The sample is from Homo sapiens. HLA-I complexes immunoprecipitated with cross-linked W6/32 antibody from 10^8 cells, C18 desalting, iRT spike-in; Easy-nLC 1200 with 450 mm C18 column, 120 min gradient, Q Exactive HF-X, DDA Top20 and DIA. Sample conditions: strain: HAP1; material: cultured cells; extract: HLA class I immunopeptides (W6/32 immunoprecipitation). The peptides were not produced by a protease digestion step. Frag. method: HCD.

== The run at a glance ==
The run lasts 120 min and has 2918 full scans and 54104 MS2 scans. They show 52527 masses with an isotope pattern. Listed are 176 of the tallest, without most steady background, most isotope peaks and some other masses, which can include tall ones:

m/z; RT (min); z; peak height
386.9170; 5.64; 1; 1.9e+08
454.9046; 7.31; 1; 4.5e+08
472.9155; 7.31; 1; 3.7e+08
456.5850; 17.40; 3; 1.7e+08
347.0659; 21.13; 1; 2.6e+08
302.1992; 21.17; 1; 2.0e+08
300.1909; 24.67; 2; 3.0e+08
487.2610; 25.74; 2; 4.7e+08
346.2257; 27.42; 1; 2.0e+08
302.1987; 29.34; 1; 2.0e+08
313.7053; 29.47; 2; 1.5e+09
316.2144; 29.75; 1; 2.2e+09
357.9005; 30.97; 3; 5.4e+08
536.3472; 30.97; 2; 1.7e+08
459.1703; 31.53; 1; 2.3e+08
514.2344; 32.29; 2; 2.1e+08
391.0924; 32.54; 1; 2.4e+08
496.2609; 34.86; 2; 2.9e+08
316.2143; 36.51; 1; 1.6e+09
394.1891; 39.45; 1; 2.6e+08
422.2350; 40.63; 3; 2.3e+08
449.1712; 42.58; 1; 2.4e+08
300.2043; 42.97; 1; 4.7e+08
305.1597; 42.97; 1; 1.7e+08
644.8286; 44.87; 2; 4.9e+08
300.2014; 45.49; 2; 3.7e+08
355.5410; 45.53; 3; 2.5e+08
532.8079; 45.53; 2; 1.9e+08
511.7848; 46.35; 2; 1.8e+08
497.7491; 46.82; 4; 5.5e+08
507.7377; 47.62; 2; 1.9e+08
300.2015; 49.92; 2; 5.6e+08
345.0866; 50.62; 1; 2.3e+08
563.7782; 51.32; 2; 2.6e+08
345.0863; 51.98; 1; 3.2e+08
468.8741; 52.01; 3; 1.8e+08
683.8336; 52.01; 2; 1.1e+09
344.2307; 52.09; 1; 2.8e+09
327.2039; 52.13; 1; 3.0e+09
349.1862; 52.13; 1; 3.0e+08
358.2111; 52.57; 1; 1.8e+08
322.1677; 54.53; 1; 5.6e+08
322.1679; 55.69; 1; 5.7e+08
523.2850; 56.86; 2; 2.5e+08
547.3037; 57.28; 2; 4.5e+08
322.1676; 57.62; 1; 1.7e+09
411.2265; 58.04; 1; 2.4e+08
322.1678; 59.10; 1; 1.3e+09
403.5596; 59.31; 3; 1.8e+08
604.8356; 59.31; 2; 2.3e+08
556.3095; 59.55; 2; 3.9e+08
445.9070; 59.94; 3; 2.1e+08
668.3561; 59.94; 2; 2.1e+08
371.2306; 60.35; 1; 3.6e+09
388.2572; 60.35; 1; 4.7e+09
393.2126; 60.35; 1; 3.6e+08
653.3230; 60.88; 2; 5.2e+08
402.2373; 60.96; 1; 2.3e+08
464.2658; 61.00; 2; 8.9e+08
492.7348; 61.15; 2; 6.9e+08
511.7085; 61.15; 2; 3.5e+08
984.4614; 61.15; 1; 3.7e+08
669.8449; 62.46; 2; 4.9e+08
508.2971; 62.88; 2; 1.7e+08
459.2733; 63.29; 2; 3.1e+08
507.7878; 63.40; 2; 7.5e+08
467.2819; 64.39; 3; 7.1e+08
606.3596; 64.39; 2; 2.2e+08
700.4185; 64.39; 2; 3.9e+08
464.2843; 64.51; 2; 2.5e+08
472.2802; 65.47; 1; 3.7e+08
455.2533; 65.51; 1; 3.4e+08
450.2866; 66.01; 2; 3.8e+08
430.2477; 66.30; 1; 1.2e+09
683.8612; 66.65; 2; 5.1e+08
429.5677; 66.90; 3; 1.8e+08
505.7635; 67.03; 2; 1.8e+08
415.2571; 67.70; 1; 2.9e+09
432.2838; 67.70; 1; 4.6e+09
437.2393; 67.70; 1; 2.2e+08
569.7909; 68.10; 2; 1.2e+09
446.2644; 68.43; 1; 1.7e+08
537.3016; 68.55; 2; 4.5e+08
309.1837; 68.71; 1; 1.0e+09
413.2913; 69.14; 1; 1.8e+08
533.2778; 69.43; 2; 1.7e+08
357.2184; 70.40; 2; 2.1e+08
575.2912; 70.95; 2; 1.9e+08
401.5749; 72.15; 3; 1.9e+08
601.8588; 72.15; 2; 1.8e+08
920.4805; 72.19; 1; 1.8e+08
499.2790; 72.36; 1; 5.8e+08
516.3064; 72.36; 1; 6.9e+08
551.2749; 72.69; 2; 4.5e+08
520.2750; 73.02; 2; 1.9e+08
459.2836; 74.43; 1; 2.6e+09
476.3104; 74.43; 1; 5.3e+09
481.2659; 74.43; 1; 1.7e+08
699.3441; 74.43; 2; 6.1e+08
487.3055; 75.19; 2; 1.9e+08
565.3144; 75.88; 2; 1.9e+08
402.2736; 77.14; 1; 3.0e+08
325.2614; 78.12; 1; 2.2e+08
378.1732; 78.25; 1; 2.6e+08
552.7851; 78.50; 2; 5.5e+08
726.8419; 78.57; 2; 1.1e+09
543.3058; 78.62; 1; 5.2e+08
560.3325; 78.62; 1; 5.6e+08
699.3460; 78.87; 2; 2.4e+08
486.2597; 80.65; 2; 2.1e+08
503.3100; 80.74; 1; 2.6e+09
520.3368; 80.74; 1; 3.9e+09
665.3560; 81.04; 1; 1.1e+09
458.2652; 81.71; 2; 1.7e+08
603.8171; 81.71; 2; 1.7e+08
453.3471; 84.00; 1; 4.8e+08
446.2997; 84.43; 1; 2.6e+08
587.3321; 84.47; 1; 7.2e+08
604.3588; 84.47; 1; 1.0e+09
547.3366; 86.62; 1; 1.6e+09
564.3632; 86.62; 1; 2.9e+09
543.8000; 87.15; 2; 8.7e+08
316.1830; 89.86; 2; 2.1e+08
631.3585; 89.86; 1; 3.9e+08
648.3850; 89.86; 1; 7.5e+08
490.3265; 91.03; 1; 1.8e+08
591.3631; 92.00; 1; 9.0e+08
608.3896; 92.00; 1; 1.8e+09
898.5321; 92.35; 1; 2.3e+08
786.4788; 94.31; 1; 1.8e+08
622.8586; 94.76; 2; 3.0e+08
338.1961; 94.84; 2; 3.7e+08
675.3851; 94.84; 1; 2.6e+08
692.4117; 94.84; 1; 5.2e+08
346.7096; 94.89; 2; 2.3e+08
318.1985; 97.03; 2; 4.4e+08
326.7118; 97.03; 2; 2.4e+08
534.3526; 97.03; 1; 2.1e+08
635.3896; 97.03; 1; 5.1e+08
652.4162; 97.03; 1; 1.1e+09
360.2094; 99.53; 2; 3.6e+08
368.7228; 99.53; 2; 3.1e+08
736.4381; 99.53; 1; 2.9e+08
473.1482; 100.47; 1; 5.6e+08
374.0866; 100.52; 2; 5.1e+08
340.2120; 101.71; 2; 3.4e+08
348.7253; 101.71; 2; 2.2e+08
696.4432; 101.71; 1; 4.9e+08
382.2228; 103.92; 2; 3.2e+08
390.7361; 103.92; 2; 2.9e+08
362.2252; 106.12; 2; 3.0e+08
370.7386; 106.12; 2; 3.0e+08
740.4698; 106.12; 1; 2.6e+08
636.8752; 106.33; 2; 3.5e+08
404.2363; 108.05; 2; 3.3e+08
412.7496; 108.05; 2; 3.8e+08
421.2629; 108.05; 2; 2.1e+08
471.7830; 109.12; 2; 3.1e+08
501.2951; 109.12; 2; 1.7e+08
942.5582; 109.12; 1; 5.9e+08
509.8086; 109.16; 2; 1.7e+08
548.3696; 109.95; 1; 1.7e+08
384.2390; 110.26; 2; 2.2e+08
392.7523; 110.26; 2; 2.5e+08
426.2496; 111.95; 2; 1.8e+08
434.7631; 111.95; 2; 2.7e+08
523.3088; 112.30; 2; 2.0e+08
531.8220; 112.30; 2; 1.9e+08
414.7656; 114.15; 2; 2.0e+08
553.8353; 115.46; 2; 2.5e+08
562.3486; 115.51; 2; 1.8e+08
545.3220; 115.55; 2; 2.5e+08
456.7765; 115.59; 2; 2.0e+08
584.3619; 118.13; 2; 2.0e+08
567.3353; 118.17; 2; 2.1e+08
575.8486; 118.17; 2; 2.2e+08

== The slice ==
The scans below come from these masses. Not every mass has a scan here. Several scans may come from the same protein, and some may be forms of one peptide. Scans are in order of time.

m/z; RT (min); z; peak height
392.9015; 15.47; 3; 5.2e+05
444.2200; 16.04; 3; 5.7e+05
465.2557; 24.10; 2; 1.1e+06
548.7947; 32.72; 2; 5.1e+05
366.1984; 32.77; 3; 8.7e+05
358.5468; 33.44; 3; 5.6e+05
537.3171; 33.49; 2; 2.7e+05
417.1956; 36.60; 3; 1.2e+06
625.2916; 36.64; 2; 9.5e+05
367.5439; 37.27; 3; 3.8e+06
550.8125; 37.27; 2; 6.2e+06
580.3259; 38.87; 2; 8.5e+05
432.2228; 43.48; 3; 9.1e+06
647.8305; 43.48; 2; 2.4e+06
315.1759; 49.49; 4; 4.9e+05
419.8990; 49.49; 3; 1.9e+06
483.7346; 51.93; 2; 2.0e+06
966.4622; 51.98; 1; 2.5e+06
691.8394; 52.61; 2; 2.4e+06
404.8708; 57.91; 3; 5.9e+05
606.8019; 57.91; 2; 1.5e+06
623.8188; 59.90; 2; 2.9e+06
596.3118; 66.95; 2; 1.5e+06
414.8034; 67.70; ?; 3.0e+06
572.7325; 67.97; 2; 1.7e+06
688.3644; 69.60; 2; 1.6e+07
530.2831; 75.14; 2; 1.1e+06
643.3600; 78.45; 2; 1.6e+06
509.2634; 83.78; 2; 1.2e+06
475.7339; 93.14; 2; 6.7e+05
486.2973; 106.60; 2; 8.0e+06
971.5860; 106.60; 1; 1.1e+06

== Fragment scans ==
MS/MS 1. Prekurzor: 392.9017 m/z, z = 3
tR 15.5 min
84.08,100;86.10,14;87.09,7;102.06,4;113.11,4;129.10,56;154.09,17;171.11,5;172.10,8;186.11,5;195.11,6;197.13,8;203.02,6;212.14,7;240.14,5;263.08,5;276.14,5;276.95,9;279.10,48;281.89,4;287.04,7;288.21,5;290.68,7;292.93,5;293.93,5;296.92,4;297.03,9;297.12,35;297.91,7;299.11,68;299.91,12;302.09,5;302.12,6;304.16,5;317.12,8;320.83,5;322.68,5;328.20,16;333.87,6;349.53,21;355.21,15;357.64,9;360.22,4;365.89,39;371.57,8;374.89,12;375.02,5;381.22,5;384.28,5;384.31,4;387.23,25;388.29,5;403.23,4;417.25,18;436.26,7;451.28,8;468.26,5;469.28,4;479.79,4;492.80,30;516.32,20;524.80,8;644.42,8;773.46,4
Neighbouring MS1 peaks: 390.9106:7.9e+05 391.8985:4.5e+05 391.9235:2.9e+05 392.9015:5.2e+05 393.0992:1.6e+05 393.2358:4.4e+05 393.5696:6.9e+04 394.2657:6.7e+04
Peaks accounted for: 288.21 (y2 +RI), 417.25 (y3 +E), 516.32 (y4 +V), 644.42 (y5 +K), 773.46 (y6 +E), 451.28 (y7 2+ +K), 524.80 (y8 2+ +M[Oxidation]), 276.14 (b2 +KM[Oxidation]), 492.80 (y8-CH4SO 2+), 212.14 (b2-CH4SO), 469.28 (b4-CH4SO), 322.68 (b5-NH3 2+), 371.57 (parent-CH4SO 3+), 84.08 (immonium K-NH3), 86.10 (immonium L/I), 102.06 (immonium E)
Proposed sequence: KM[Oxidation]KEKVERI - 0.99
From: T-complex protein 1 subunit beta (CCT2, P78371)

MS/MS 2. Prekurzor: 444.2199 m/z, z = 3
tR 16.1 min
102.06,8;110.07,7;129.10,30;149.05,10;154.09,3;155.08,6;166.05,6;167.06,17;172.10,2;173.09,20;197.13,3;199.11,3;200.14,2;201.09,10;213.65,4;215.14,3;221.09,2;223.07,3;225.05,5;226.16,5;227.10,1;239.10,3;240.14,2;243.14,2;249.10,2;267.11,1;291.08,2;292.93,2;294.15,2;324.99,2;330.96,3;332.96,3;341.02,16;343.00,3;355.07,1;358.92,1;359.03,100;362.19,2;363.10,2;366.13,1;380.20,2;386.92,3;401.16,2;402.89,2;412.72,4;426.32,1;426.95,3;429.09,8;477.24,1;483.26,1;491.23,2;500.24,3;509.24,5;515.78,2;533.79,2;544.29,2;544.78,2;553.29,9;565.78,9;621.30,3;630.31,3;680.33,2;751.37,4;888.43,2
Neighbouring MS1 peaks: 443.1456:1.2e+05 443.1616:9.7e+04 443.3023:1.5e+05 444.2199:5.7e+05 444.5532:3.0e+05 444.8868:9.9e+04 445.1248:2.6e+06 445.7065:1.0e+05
Peaks accounted for: 166.05 (y1 +M[Oxidation]), 294.15 (y2 +K), 680.33 (y5 +EKE), 751.37 (y6 +A), 888.43 (y7 +H), 509.24 (y8 2+ +E), 565.78 (y9 2+ +I), 630.31 (y10 2+ +E), 201.09 (b2 +AE), 477.24 (y8-CH4SO 2+), 500.24 (y8-H2O 2+), 533.79 (y9-CH4SO 2+), 621.30 (y10-H2O 2+), 173.09 (a2), 102.06 (immonium E), 110.07 (immonium H)
Proposed sequence: AEIEHAEKEKM[Oxidation] - 0.99
From: T-complex protein 1 subunit beta (CCT2, P78371)

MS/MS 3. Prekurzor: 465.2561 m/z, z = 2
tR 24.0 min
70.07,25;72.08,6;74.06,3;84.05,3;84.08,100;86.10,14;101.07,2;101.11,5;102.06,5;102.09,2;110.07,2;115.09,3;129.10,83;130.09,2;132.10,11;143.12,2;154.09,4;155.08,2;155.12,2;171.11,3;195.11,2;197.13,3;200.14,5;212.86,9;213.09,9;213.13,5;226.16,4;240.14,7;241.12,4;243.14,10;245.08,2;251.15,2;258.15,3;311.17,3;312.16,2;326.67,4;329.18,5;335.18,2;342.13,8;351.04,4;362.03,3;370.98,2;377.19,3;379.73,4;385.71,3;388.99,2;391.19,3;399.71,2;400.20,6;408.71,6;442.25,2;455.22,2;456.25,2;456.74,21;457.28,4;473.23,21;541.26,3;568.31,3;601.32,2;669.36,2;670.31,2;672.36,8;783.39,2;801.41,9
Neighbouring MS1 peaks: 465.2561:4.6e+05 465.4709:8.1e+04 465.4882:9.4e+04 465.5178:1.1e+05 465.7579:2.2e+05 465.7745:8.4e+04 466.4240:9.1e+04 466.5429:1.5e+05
Peaks accounted for: 132.10 (y1 +L), 473.23 (y4 +PDE), 601.32 (y5 +K), 672.36 (y6 +A), 801.41 (y7 +E), 258.15 (b2 +KE), 329.18 (b3 +A), 457.28 (b4 +K), 669.36 (b6 +PD), 335.18 (b6 2+), 399.71 (b7 2+ +E), 243.14 (y2-H2O), 455.22 (y4-H2O), 783.39 (y7-H2O), 240.14 (b2-H2O), 241.12 (b2-NH3), 311.17 (b3-H2O), 312.16 (b3-NH3), 326.67 (b6-NH3 2+), 391.19 (b7-NH3 2+), 101.11 (a1), 456.25 (parent-H2O 2+), 456.74 (parent-NH3 2+), 342.13 (int PDE), 70.07 (immonium P), 84.05 (immonium E-H2O), 84.08 (immonium K-NH3), 86.10 (immonium L/I), 102.06 (immonium E)
Proposed sequence: KEAKPDEL - 0.99
From: Vesicle-associated membrane protein-associated protein A (VAPA, Q9P0L0)

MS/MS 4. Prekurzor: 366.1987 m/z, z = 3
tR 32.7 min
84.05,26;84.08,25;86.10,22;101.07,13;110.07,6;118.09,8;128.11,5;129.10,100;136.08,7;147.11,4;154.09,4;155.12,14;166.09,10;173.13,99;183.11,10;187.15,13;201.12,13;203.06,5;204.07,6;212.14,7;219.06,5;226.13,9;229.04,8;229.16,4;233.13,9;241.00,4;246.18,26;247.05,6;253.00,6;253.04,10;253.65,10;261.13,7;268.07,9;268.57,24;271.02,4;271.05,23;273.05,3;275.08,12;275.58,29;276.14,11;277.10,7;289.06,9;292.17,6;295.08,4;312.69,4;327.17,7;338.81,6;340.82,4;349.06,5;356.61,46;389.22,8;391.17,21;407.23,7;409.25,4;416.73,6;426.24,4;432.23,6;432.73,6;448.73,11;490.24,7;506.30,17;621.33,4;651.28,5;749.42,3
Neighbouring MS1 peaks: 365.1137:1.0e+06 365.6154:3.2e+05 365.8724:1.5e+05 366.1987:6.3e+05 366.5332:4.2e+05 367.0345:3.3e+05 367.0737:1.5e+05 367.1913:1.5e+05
Peaks accounted for: 118.09 (y1 +V), 246.18 (y2 +K), 409.25 (y3 +Y), 506.30 (y4 +P), 253.65 (y4 2+), 621.33 (y5 +D), 749.42 (y6 +K), 448.73 (y7 2+ +M[Oxidation]), 201.12 (b2 +TV), 229.16 (y2-NH3), 416.73 (y7-CH4SO 2+), 183.11 (b2-H2O), 173.13 (a2), 389.22 (int PYK), 391.17 (int M[Oxidation]KD), 490.24 (int VM[Oxidation]KD), 84.08 (immonium K-NH3), 136.08 (immonium Y)
Proposed sequence: TVM[Oxidation]KDPYKV - 0.99
From: Nucleolar GTP-binding protein 2 (GNL2, Q13823)

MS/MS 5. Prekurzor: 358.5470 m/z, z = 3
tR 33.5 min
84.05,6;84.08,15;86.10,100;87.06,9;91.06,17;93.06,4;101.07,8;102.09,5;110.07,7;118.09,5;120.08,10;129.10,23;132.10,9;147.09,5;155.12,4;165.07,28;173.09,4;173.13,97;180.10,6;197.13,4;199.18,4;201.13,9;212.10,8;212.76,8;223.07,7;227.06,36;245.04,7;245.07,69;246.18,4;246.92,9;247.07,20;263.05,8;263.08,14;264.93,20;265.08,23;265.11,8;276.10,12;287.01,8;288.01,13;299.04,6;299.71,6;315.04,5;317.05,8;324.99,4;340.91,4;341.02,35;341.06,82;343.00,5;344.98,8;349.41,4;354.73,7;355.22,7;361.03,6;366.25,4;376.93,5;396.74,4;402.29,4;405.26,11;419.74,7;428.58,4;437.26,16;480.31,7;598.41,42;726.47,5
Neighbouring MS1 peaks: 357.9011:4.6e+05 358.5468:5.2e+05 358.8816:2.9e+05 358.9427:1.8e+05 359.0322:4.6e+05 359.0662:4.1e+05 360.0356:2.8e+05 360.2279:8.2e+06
Peaks accounted for: 118.09 (y1 +V), 246.18 (y2 +K), 402.29 (y3 +R), 598.41 (y5 +PV), 299.71 (y5 2+), 726.47 (y6 +Q), 437.26 (y7 2+ +M[Oxidation]), 201.13 (b2 +SL), 355.22 (y6-NH3 2+), 405.26 (y7-CH4SO 2+), 173.13 (a2), 84.05 (immonium Q-NH3), 84.08 (immonium K-NH3), 86.10 (immonium L/I), 101.07 (immonium Q)
Proposed sequence: SLM[Oxidation]QPVRKV - 0.99
From: Vacuolar protein sorting-associated protein 4A (VPS4A, Q9UN37)

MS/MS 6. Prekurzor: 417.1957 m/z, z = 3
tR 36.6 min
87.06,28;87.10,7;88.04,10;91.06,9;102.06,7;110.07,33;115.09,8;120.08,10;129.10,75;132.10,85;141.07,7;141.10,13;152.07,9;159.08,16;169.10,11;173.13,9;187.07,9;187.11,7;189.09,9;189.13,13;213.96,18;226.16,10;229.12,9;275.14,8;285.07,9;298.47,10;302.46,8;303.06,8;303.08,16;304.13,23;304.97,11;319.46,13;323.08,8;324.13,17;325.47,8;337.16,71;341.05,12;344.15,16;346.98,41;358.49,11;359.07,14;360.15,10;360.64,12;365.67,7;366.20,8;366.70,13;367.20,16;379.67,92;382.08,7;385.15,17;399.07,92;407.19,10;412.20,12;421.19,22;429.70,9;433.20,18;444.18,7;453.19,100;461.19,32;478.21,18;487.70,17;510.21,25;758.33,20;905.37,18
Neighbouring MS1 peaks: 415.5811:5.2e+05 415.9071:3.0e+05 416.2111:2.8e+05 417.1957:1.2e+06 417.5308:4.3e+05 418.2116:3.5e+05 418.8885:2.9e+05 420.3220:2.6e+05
Peaks accounted for: 132.10 (y1 +L), 187.07 (b2 +GE), 324.13 (b3 +H), 461.19 (b4 +H), 344.15 (b6 2+ +PE), 758.33 (b7 +A), 379.67 (b7 2+), 905.37 (b8 +M[Oxidation]), 453.19 (b8 2+), 510.21 (b9 2+ +N), 444.18 (b8-H2O 2+), 159.08 (a2), 433.20 (a4), 87.06 (immonium N), 102.06 (immonium E), 110.07 (immonium H)
Proposed sequence: GEHHPEAM[Oxidation]NVL - 0.99
From: Zinc finger protein 462 (ZNF462, Q96JM2)

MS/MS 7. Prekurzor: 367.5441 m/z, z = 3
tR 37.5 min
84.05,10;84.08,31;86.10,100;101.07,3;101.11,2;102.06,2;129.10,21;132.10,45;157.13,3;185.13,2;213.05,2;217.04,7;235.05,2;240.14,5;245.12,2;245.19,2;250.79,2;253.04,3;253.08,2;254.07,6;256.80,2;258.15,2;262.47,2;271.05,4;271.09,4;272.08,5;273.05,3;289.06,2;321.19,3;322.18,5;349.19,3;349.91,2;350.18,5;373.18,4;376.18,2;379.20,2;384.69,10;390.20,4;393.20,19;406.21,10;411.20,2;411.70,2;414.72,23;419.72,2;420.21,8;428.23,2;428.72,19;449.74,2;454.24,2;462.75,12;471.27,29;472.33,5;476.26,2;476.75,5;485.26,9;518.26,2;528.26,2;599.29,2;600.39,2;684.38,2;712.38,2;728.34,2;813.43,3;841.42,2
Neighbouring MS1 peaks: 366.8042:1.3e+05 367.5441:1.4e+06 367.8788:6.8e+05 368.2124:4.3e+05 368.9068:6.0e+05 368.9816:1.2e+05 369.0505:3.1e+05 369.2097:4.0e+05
Peaks accounted for: 132.10 (y1 +L), 245.19 (y2 +L), 472.33 (y4 +RA), 600.39 (y5 +Q), 258.15 (b2 +KE), 373.18 (b3 +D), 393.20 (b6 2+ +QQR), 428.72 (b7 2+ +A), 485.26 (b8 2+ +L), 240.14 (b2-H2O), 384.69 (b6-NH3 2+), 419.72 (b7-H2O 2+), 420.21 (b7-NH3 2+), 476.26 (b8-H2O 2+), 476.75 (b8-NH3 2+), 101.11 (a1), 157.13 (int AL-CO), 185.13 (int AL), 528.26 (int DQQR), 84.05 (immonium E-H2O), 84.08 (immonium K-NH3), 86.10 (immonium L/I), 101.07 (immonium Q), 102.06 (immonium E)
Proposed sequence: KEDQQRALL - 0.99
From: Microtubule cross-linking factor 2 (MTCL2, O94964)

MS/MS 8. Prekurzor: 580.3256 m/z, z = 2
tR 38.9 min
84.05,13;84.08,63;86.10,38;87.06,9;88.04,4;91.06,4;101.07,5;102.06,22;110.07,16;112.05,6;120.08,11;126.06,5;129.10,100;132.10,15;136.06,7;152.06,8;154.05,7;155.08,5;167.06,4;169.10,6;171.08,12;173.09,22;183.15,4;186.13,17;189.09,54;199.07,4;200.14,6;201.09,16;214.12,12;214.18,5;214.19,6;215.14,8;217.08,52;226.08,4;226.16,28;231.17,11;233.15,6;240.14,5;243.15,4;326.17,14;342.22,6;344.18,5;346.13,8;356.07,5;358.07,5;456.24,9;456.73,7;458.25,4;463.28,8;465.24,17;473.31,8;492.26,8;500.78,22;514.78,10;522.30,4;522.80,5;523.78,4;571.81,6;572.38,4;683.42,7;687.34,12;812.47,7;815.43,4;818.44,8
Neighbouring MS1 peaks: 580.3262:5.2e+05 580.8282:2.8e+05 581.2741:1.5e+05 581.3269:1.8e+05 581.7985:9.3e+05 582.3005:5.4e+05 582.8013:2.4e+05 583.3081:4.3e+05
Peaks accounted for: 132.10 (y1 +L), 231.17 (y2 +V), 473.31 (y4 +KN), 572.38 (y5 +V), 217.08 (b2 +SE), 346.13 (b3 +E), 687.34 (b6 +NKV), 815.43 (b7 +K), 465.24 (b8 2+ +N), 514.78 (b9 2+ +V), 463.28 (y8-H2O 2+), 199.07 (b2-H2O), 456.24 (b8-H2O 2+), 456.73 (b8-NH3 2+), 189.09 (a2), 571.81 (parent-NH3 2+), 342.22 (int NKV), 84.05 (immonium E-H2O), 84.08 (immonium K-NH3), 86.10 (immonium L/I), 87.06 (immonium N), 102.06 (immonium E)
Proposed sequence: SEENKVKNVL - 0.99
From: 1-phosphatidylinositol 4,5-bisphosphate phosphodiesterase eta-1 (PLCH1, Q4KWH8)

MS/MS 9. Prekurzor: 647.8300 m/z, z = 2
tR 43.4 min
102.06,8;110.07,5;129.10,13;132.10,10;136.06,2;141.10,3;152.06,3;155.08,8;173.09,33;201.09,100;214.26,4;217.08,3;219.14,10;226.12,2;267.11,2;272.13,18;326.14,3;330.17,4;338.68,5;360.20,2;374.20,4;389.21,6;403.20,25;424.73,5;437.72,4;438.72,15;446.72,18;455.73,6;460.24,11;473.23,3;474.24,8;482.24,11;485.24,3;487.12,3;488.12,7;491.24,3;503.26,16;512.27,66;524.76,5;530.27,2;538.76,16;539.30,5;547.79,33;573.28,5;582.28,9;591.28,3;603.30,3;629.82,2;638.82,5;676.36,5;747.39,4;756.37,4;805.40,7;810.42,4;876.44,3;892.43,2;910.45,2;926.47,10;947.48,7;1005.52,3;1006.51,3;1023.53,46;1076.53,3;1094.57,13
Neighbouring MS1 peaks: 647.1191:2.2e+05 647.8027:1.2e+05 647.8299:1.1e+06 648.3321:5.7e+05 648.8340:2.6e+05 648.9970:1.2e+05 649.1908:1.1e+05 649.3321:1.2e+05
Peaks accounted for: 132.10 (y1 +L), 219.14 (y2 +S), 485.24 (y4 +HE), 756.37 (y6 +RD), 926.47 (y8 +GI), 1023.53 (y9 +P), 512.27 (y9 2+), 1094.57 (y10 +A), 547.79 (y10 2+), 201.09 (b2 +AE), 272.13 (b3 +A), 810.42 (b8), 947.48 (b9 +H), 474.24 (b9 2+), 538.76 (b10 2+ +E), 582.28 (b11 2+ +S), 330.17 (y3-H2O), 1005.52 (y9-H2O), 1006.51 (y9-NH3), 503.26 (y9-H2O 2+), 603.30 (y11-H2O 2+), 573.28 (b11-H2O 2+), 173.09 (a2), 638.82 (parent-H2O 2+), 155.08 (int PG), 217.08 (int ES), 226.12 (int APG), 267.11 (int HE), 539.30 (int PGIRD), 676.36 (int PGIRDH), 102.06 (immonium E), 110.07 (immonium H)
Proposed sequence: AEAPGIRDHESL - 0.99
From: Hepatoma-derived growth factor (HDGF, P51858)

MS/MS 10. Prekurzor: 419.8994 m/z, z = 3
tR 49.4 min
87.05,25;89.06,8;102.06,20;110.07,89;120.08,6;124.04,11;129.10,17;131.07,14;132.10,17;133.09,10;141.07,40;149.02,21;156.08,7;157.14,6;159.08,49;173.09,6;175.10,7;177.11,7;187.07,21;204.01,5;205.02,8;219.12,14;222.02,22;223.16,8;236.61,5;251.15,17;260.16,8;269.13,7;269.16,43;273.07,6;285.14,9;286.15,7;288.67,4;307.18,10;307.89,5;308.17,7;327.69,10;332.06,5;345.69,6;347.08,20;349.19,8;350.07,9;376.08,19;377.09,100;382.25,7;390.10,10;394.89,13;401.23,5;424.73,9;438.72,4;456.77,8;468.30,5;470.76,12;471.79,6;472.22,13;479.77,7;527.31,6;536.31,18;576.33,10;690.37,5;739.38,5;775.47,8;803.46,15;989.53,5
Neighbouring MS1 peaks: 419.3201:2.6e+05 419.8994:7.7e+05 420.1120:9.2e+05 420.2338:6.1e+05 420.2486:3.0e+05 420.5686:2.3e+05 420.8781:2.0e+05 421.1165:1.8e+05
Peaks accounted for: 132.10 (y1 +L), 269.16 (y2 +H), 382.25 (y3 +L), 260.16 (y4 2+ +H), 576.33 (y5 +G), 288.67 (y5 2+), 471.79 (y8 2+ +RPI), 536.31 (y9 2+ +E), 187.07 (b2 +GE), 472.22 (b4 +ER), 236.61 (b4 2+), 285.14 (b5 2+ +P), 739.38 (b7 +IG), 438.72 (b8 2+ +H), 989.53 (b9 +L), 251.15 (y2-H2O), 527.31 (y9-H2O 2+), 159.08 (a2), 308.17 (int IGH), 102.06 (immonium E), 110.07 (immonium H)
Proposed sequence: GEERPIGHLHL - 0.99
From: Chondroitin sulfate synthase 2 (CHPF, Q8IZ52)

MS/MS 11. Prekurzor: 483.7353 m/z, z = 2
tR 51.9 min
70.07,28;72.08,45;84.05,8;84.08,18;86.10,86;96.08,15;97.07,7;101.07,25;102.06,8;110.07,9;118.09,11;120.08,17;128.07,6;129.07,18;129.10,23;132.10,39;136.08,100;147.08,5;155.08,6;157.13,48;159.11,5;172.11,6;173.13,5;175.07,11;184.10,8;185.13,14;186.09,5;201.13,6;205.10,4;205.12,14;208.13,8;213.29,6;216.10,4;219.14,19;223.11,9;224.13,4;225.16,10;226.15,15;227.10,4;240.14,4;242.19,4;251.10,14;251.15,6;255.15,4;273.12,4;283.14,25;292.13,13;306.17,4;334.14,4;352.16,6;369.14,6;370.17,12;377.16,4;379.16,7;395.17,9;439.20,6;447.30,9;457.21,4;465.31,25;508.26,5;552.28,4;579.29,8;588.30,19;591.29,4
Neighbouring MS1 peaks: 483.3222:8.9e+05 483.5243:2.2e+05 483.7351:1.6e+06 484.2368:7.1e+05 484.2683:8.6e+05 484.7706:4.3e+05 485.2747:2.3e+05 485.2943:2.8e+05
Peaks accounted for: 132.10 (y1 +L), 219.14 (y2 +S), 306.17 (y3 +S), 588.30 (y6 +PGQ), 129.07 (b2 +GA), 292.13 (b3 +Y), 379.16 (b4 +S), 201.13 (y2-H2O), 101.07 (a2), 147.08 (int SS-CO), 155.08 (int PG), 175.07 (int SS), 186.09 (int GQ), 216.10 (int QS), 223.11 (int YS-CO), 251.10 (int YS), 273.12 (int GQS), 283.14 (int PGQ), 370.17 (int SPGQ), 457.21 (int PGQSS), 70.07 (immonium P), 84.05 (immonium Q-NH3), 86.10 (immonium L/I), 136.08 (immonium Y)
Proposed sequence: GAYSPGQSSL - 0.90
From: Forkhead box protein C1 (FOXC1, Q12948)

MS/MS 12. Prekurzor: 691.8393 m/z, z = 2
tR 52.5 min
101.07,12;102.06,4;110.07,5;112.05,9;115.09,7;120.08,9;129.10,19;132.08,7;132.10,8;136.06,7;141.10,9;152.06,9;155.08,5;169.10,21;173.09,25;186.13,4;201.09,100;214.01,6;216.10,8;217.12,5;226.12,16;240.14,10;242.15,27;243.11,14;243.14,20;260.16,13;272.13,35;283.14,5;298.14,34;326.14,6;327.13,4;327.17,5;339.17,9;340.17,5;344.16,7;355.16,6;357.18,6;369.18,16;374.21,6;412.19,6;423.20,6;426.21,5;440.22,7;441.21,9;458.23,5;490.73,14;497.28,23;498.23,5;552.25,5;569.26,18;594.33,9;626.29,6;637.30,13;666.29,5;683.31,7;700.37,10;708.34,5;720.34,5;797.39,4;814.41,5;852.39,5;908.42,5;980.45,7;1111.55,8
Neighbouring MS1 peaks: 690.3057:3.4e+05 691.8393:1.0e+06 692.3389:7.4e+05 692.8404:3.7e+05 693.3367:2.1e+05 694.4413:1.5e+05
Peaks accounted for: 132.10 (y1 +L), 260.16 (y2 +Q), 374.21 (y3 +N), 700.37 (y6 +PQT), 814.41 (y8 +GG), 1111.55 (y11 +PAE), 201.09 (b2 +AE), 272.13 (b3 +A), 369.18 (b4 +P), 440.22 (b5 +A), 569.26 (b6 +E), 626.29 (b7 +G), 908.42 (b10 +GPQ), 242.15 (y2-H2O), 243.14 (y2-NH3), 357.18 (y3-NH3), 458.23 (y4-NH3), 797.39 (y8-NH3), 173.09 (a2), 141.10 (int AP-CO), 155.08 (int GP), 169.10 (int AP), 216.10 (int TN), 226.12 (int PQ), 240.14 (int APA), 243.11 (int NQ), 283.14 (int GPQ), 298.14 (int EAP), 327.17 (int PQT), 340.17 (int GGPQ), 344.16 (int QTN), 355.16 (int PAEG), 412.19 (int PAEGG), 441.21 (int PQTN), 101.07 (immonium Q), 102.06 (immonium E)
Proposed sequence: AEAPAEGGPQTNQL - 0.99
From: Zinc finger and BTB domain-containing protein 20 (ZBTB20, Q9HC78)

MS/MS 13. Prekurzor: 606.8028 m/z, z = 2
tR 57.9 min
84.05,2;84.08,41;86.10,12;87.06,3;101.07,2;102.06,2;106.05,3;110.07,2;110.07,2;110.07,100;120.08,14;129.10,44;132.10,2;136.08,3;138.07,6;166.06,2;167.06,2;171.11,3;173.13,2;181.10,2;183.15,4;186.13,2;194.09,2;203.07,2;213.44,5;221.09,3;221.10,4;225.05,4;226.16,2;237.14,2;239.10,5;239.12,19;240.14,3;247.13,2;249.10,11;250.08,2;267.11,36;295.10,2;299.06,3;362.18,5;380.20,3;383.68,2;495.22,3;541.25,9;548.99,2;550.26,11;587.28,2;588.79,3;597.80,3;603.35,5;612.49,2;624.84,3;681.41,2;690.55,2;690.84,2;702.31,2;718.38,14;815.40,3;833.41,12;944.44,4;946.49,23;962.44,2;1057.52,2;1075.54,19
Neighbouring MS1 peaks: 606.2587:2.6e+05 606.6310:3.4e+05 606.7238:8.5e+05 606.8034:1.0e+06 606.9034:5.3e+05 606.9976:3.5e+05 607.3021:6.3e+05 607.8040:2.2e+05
Peaks accounted for: 132.10 (y1 +L), 247.13 (y2 +D), 603.35 (y5 +RLS), 718.38 (y6 +D), 833.41 (y7 +D), 946.49 (y8 +I), 1075.54 (y9 +E), 267.11 (b2 +HE), 380.20 (b3 +I), 495.22 (b4 +D), 383.68 (b6 2+ +DR), 541.25 (b9 2+ +LSD), 815.40 (y7-H2O), 1057.52 (y9-H2O), 249.10 (b2-H2O), 362.18 (b3-H2O), 239.12 (a2), 597.80 (parent-H2O 2+), 203.07 (int SD), 84.05 (immonium E-H2O), 86.10 (immonium L/I), 102.06 (immonium E), 110.07 (immonium H)
Proposed sequence: HEIDDRLSDL - 0.99
From: Phospholipid-transporting ATPase ABCA1 (ABCA1, O95477)

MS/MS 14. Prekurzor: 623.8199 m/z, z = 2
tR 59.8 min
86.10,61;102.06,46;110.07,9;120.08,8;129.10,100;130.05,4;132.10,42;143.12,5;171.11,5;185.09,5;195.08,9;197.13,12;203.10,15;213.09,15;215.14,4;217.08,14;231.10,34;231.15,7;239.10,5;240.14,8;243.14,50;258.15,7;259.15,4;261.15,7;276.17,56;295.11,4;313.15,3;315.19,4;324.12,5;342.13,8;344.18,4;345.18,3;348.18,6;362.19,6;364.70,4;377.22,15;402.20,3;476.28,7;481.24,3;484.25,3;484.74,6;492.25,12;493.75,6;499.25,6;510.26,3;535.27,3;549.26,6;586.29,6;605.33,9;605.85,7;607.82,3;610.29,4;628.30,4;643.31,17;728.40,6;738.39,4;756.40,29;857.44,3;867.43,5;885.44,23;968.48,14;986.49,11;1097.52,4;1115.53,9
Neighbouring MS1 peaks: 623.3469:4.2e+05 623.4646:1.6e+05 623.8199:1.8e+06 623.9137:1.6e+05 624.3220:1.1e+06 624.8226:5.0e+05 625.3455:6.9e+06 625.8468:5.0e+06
Peaks accounted for: 132.10 (y1 +L), 261.15 (y2 +E), 362.19 (y3 +T), 258.15 (b2 +KE), 345.18 (b3 +S), 402.20 (b4 +G), 499.25 (b5 +P), 586.29 (b6 +S), 643.31 (b7 +G), 756.40 (b8 +I), 885.44 (b9 +E), 986.49 (b10 +T), 493.75 (b10 2+), 1115.53 (b11 +E), 243.14 (y2-H2O), 344.18 (y3-H2O), 240.14 (b2-H2O), 481.24 (b5-H2O), 313.15 (b7-H2O 2+), 738.39 (b8-H2O), 867.43 (b9-H2O), 968.48 (b10-H2O), 484.74 (b10-H2O 2+), 1097.52 (b11-H2O), 549.26 (b11-H2O 2+), 728.40 (a8), 857.44 (a9), 143.12 (int GI-CO), 171.11 (int GI), 185.09 (int PS), 203.10 (int ET-CO), 213.09 (int ET-H2O), 217.08 (int ES), 231.10 (int ET), 484.25 (int PSGIE), 86.10 (immonium L/I), 102.06 (immonium E)
Proposed sequence: KESGPSGIETEL - 0.99
From: WD repeat-containing protein 36 (WDR36, Q8NI36)

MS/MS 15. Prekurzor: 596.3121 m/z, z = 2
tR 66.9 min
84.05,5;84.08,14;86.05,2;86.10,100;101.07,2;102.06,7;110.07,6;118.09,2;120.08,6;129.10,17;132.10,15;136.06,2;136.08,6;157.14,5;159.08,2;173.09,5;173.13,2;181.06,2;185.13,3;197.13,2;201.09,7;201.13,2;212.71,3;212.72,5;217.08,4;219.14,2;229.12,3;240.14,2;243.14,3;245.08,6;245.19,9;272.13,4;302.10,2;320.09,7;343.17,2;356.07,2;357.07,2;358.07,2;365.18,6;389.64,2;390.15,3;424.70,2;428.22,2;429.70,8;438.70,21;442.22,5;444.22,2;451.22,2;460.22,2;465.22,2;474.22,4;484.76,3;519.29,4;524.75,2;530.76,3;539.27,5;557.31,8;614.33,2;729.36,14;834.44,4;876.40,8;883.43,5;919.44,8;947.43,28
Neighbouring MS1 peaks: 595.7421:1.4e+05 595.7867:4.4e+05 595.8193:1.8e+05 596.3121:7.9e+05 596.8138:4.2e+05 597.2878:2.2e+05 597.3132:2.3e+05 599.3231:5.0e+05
Peaks accounted for: 132.10 (y1 +L), 245.19 (y2 +I), 444.22 (b4), 557.31 (b5 +I), 614.33 (b6 +G), 729.36 (b7 +D), 365.18 (b7 2+), 876.40 (b8 +M[Oxidation]), 438.70 (b8 2+), 947.43 (b9 +A), 474.22 (b9 2+), 429.70 (b8-H2O 2+), 883.43 (b9-CH4SO), 465.22 (b9-H2O 2+), 919.44 (a9), 157.14 (int AI-CO), 159.08 (int GT), 185.13 (int AI), 320.09 (int GDM[Oxidation]), 84.05 (immonium E-H2O), 86.10 (immonium L/I), 102.06 (immonium E)
Proposed sequence: REGTIGDM[Oxidation]AIL - 0.99
From: T-complex protein 1 subunit beta (CCT2, P78371)

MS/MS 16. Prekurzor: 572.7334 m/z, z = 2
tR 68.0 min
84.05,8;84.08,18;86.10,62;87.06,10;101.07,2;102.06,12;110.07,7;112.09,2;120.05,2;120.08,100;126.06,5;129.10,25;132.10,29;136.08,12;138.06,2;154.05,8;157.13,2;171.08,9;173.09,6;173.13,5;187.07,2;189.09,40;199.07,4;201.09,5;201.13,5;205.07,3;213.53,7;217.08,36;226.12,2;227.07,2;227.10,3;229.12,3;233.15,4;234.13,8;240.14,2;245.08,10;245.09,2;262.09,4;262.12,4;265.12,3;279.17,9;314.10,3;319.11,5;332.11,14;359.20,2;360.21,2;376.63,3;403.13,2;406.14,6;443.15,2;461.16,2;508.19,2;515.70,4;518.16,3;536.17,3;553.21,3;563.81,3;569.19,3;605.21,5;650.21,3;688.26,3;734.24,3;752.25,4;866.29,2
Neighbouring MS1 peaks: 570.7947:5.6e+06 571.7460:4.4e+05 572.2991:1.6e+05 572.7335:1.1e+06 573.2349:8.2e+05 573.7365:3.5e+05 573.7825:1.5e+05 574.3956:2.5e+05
Peaks accounted for: 132.10 (y1 +L), 279.17 (y2 +F), 217.08 (b2 +SE), 332.11 (b3 +D), 461.16 (b4 +E), 605.21 (b6 +SG), 752.25 (b7 +M[Oxidation]), 866.29 (b8 +N), 199.07 (b2-H2O), 314.10 (b3-H2O), 443.15 (b4-H2O), 688.26 (b7-CH4SO), 734.24 (b7-H2O), 189.09 (a2), 205.07 (int GM[Oxidation]), 227.07 (int ED-H2O), 234.13 (int NF-CO), 245.08 (int ED), 262.09 (int M[Oxidation]N), 262.12 (int NF), 319.11 (int GM[Oxidation]N), 406.14 (int SGM[Oxidation]N), 84.05 (immonium E-H2O), 86.10 (immonium L/I), 87.06 (immonium N), 102.06 (immonium E), 120.08 (immonium F)
Proposed sequence: SEDESGM[Oxidation]NFL - 0.99
From: Cell division cycle-associated protein 7 (CDCA7, Q9BWT1)

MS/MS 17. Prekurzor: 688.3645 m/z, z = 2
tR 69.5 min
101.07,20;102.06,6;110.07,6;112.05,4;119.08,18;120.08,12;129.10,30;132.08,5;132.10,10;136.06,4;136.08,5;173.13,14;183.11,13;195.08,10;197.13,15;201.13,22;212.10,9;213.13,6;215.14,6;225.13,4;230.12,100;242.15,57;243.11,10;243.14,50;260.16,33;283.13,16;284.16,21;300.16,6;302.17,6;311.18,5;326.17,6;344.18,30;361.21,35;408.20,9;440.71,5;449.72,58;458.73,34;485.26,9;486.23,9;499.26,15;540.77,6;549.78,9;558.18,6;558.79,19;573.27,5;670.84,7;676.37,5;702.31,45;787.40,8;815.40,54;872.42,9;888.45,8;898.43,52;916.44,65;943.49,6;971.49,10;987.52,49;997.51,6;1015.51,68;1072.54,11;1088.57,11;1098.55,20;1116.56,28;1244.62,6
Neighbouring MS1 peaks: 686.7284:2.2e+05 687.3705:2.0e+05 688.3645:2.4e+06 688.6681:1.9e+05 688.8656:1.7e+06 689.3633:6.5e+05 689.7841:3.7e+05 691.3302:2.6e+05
Peaks accounted for: 132.10 (y1 +L), 260.16 (y2 +Q), 361.21 (y3 +T), 486.23 (b4), 573.27 (b5 +S), 702.31 (b6 +E), 815.40 (b7 +L), 408.20 (b7 2+), 916.44 (b8 +T), 458.73 (b8 2+), 1015.51 (b9 +V), 1116.56 (b10 +T), 558.79 (b10 2+), 1244.62 (b11 +Q), 242.15 (y2-H2O), 243.14 (y2-NH3), 344.18 (y3-NH3), 898.43 (b8-H2O), 449.72 (b8-H2O 2+), 997.51 (b9-H2O), 499.26 (b9-H2O 2+), 1098.55 (b10-H2O), 549.78 (b10-H2O 2+), 787.40 (a7), 888.45 (a8), 987.52 (a9), 1088.57 (a10), 173.13 (int TV-CO), 183.11 (int TV-H2O), 197.13 (int LT-H2O), 201.13 (int TV), 212.10 (int TQ-H2O), 215.14 (int LT), 230.12 (int TQ), 284.16 (int TVT-H2O), 302.17 (int TVT), 101.07 (immonium Q), 102.06 (immonium E)
Proposed sequence: REAESELTVTQL - 0.99
From: Kanadaptin (SLC4A1AP, Q9BWU0)

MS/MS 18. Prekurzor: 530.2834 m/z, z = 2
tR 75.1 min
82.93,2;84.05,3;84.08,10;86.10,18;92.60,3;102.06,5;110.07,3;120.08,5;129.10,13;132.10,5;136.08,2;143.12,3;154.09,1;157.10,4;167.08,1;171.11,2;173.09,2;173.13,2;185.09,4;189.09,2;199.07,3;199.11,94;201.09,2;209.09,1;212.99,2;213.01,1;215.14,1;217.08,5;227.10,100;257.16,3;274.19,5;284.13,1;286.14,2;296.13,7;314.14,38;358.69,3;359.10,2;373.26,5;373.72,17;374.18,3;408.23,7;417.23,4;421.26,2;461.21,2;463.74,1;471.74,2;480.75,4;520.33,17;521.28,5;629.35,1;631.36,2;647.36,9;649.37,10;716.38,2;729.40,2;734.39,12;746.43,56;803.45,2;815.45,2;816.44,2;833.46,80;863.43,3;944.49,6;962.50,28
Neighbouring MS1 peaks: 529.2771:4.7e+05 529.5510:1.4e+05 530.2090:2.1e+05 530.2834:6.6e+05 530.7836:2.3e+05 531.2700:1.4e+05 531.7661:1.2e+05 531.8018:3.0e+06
Peaks accounted for: 274.19 (y2 +RV), 373.26 (y3 +V), 520.33 (y4 +F), 649.37 (y5 +E), 746.43 (y6 +P), 373.72 (y6 2+), 833.46 (y7 +S), 417.23 (y7 2+), 962.50 (y8 +E), 227.10 (b2 +PE), 314.14 (b3 +S), 471.74 (b8 2+), 257.16 (y2-NH3), 631.36 (y5-H2O), 729.40 (y6-NH3), 815.45 (y7-H2O), 816.44 (y7-NH3), 408.23 (y7-H2O 2+), 944.49 (y8-H2O), 209.09 (b2-H2O), 296.13 (b3-H2O), 199.11 (a2), 286.14 (a3), 521.28 (parent-H2O 2+), 157.10 (int SP-CO), 167.08 (int SP-H2O), 185.09 (int SP), 189.09 (int ES-CO), 199.07 (int ES-H2O), 217.08 (int ES), 374.18 (int PEF), 461.21 (int SPEF), 629.35 (int PEFVR), 84.05 (immonium E-H2O), 102.06 (immonium E), 120.08 (immonium F)
Proposed sequence: PESPEFVRV - 0.99
From: StAR-related lipid transfer protein 7, mitochondrial (STARD7, Q9NQZ5)

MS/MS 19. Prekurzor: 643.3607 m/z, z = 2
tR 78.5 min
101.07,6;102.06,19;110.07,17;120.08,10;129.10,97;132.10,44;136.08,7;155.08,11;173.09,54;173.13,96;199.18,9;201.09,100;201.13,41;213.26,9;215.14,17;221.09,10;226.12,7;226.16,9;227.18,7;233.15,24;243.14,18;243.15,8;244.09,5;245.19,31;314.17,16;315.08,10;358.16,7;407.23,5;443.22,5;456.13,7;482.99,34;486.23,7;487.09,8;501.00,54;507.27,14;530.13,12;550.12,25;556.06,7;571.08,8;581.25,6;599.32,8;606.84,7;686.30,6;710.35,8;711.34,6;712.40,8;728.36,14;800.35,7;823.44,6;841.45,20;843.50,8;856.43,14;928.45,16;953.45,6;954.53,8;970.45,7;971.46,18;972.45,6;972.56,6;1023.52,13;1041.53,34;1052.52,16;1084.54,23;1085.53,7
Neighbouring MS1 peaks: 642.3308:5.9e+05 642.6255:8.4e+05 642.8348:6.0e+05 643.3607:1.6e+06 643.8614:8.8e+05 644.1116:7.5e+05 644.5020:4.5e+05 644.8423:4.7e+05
Peaks accounted for: 132.10 (y1 +L), 245.19 (y2 +L), 843.50 (y7), 201.09 (b2 +AE), 314.17 (b3 +L), 443.22 (b4 +E), 686.30 (b6 +DQ), 800.35 (b7 +N), 928.45 (b8 +K), 1041.53 (b9 +L), 227.18 (y2-H2O), 954.53 (y8-H2O), 1023.52 (b9-H2O), 173.09 (a2), 358.16 (int LED), 486.23 (int DQNK), 101.07 (immonium Q), 102.06 (immonium E)
Proposed sequence: AELEDQNKLLL - 0.99
From: Microtubule cross-linking factor 2 (MTCL2, O94964)

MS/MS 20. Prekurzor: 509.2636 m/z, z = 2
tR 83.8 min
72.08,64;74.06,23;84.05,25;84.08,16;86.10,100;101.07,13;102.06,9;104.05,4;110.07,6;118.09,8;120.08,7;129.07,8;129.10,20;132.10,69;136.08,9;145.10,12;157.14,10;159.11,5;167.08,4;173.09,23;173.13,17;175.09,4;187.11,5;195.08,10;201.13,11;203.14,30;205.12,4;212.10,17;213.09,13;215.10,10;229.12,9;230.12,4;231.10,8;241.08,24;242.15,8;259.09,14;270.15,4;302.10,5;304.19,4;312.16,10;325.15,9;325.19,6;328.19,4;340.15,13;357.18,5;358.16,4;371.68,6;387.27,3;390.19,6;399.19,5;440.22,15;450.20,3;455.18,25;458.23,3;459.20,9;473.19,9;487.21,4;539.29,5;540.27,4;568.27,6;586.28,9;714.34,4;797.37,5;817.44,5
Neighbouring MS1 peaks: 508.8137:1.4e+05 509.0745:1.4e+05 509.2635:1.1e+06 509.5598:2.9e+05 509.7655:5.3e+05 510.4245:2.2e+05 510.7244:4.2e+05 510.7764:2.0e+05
Peaks accounted for: 132.10 (y1 +L), 203.14 (y2 +A), 304.19 (y3 +T), 259.09 (b2 +EE), 358.16 (b3 +V), 473.19 (b4 +D), 586.28 (b5 +L), 714.34 (b6 +Q), 241.08 (b2-H2O), 340.15 (b3-H2O), 455.18 (b4-H2O), 568.27 (b5-H2O), 797.37 (b7-H2O), 102.06 (a1), 231.10 (a2), 145.10 (int TA-CO), 173.09 (int TA), 187.11 (int VD-CO), 201.13 (int EV-CO), 212.10 (int QT-H2O), 215.10 (int VD), 229.12 (int EV), 230.12 (int QT), 242.15 (int LQ), 328.19 (int VDL), 357.18 (int DLQ), 458.23 (int DLQT), 72.08 (immonium V), 74.06 (immonium T), 84.05 (immonium E-H2O), 86.10 (immonium L/I), 101.07 (immonium Q)
Proposed sequence: EEVDLQTAL - 0.99
From: Probable ATP-dependent RNA helicase DDX46 (DDX46, Q7L014)

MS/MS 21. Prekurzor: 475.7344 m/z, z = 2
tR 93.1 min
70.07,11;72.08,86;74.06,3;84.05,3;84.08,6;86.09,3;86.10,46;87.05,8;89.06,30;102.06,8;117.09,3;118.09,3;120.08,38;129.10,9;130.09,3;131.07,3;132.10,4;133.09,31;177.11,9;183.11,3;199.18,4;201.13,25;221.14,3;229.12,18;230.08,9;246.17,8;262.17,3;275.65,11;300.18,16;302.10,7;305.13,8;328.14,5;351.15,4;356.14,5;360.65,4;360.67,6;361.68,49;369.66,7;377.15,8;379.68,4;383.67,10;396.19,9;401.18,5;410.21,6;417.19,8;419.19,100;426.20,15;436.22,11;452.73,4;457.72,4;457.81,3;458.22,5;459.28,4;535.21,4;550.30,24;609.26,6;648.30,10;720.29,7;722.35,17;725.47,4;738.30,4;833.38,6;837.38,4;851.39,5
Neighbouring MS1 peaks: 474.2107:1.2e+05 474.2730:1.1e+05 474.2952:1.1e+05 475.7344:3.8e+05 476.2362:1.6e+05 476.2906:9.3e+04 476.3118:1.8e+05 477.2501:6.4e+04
Peaks accounted for: 118.09 (y1 +V), 550.30 (y5), 722.35 (y7 +DG), 851.39 (y8 +E), 229.12 (b2 +VE), 833.38 (b8), 201.13 (a2), 302.10 (int EDG), 72.08 (immonium V), 74.06 (immonium T), 84.05 (immonium E-H2O), 86.10 (immonium L/I), 102.06 (immonium E)
Proposed sequence: VEDGLTAM[Oxidation]V - 0.60
From: Myotonin-protein kinase (DMPK, Q09013), if the peptide is right

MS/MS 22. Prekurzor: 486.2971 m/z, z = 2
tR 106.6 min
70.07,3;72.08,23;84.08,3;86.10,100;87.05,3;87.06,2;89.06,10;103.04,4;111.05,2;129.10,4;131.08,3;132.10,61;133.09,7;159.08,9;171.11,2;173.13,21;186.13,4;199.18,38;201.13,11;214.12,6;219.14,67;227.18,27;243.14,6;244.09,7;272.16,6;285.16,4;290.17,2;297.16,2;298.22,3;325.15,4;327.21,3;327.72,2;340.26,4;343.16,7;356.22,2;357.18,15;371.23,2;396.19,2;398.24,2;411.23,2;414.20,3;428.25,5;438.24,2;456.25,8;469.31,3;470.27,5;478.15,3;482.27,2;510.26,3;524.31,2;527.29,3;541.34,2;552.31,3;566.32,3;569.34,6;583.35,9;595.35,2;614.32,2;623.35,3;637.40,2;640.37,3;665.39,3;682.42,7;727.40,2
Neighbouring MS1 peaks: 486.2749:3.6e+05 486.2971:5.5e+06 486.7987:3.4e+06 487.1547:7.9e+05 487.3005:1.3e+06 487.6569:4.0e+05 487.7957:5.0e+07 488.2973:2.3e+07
Peaks accounted for: 132.10 (y1 +L), 219.14 (y2 +S), 290.17 (y3 +A), 227.18 (b2 +LL), 340.26 (b3 +I), 469.31 (b4 +E), 583.35 (b5 +N), 682.42 (b6 +V), 201.13 (y2-H2O), 272.16 (y3-H2O), 371.23 (y4-H2O), 614.32 (y6-H2O), 727.40 (y7-H2O), 566.32 (b5-NH3), 665.39 (b6-NH3), 199.18 (a2), 131.08 (int AS-CO), 159.08 (int AS), 171.11 (int VA), 186.13 (int NV-CO), 214.12 (int NV), 243.14 (int IE), 244.09 (int EN), 285.16 (int NVA), 325.15 (int ENV-H2O), 343.16 (int ENV), 356.22 (int LIE), 357.18 (int IEN), 414.20 (int ENVA), 456.25 (int IENV), 470.27 (int LIEN), 72.08 (immonium V), 86.10 (immonium L/I), 87.06 (immonium N)
Proposed sequence: LLIENVASL - 0.98
From: Glutathione peroxidase 1 (GPX1, P07203)

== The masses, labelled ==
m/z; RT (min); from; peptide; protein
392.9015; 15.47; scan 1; KM[Oxidation]KEKVERI; CCT2
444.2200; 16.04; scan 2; AEIEHAEKEKM[Oxidation]; CCT2
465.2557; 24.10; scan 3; KEAKPDEL; VAPA
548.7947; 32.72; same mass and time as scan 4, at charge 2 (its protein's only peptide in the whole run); TVM[Oxidation]KDPYKV; GNL2 (rests on one peptide)
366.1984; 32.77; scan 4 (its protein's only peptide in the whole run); TVM[Oxidation]KDPYKV; GNL2 (rests on one peptide)
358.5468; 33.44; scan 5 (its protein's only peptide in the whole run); SLM[Oxidation]QPVRKV; VPS4A (rests on one peptide)
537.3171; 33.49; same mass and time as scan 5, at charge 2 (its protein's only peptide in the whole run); SLM[Oxidation]QPVRKV; VPS4A (rests on one peptide)
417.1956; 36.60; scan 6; GEHHPEAM[Oxidation]NVL; ZNF462
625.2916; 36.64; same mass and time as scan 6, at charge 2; GEHHPEAM[Oxidation]NVL; ZNF462
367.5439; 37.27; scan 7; KEDQQRALL; MTCL2
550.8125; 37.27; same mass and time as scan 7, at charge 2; KEDQQRALL; MTCL2
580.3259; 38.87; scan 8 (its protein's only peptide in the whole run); SEENKVKNVL; PLCH1 (rests on one peptide)
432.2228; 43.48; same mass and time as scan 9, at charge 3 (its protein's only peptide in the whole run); AEAPGIRDHESL; HDGF (rests on one peptide)
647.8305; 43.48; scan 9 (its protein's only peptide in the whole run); AEAPGIRDHESL; HDGF (rests on one peptide)
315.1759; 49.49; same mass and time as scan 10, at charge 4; GEERPIGHLHL; CHPF
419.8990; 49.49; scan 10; GEERPIGHLHL; CHPF
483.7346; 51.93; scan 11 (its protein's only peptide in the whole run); GAYSPGQSSL; FOXC1 (rests on one peptide)
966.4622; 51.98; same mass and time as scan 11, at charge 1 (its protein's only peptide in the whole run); GAYSPGQSSL; FOXC1 (rests on one peptide)
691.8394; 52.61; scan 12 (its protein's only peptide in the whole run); AEAPAEGGPQTNQL; ZBTB20 (rests on one peptide)
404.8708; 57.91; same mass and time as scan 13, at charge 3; HEIDDRLSDL; ABCA1
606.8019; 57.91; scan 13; HEIDDRLSDL; ABCA1
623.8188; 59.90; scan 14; KESGPSGIETEL; WDR36
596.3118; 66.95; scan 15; REGTIGDM[Oxidation]AIL; CCT2
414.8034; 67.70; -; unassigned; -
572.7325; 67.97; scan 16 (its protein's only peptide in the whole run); SEDESGM[Oxidation]NFL; CDCA7 (rests on one peptide)
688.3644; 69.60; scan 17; REAESELTVTQL; SLC4A1AP
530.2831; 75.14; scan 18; PESPEFVRV; STARD7
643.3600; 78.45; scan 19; AELEDQNKLLL; MTCL2
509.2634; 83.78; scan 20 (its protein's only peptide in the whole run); EEVDLQTAL; DDX46 (rests on one peptide)
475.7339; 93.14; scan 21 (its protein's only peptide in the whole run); VEDGLTAM[Oxidation]V (uncertain); DMPK, if the peptide is right (rests on one peptide)
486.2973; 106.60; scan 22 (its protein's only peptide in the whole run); LLIENVASL; GPX1 (rests on one peptide)
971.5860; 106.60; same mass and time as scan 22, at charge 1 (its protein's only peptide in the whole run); LLIENVASL; GPX1 (rests on one peptide)

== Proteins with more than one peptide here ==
- Scans 1, 2 and 15: 3 peptides of T-complex protein 1 subunit beta (CCT2, P78371). These scans cover residues 265-282 and 481-491 of its 535 residues.
- Scans 7 and 19: 2 peptides of Microtubule cross-linking factor 2 (MTCL2, O94964). These scans cover residues 531-541 and 863-871 of its 1661 residues.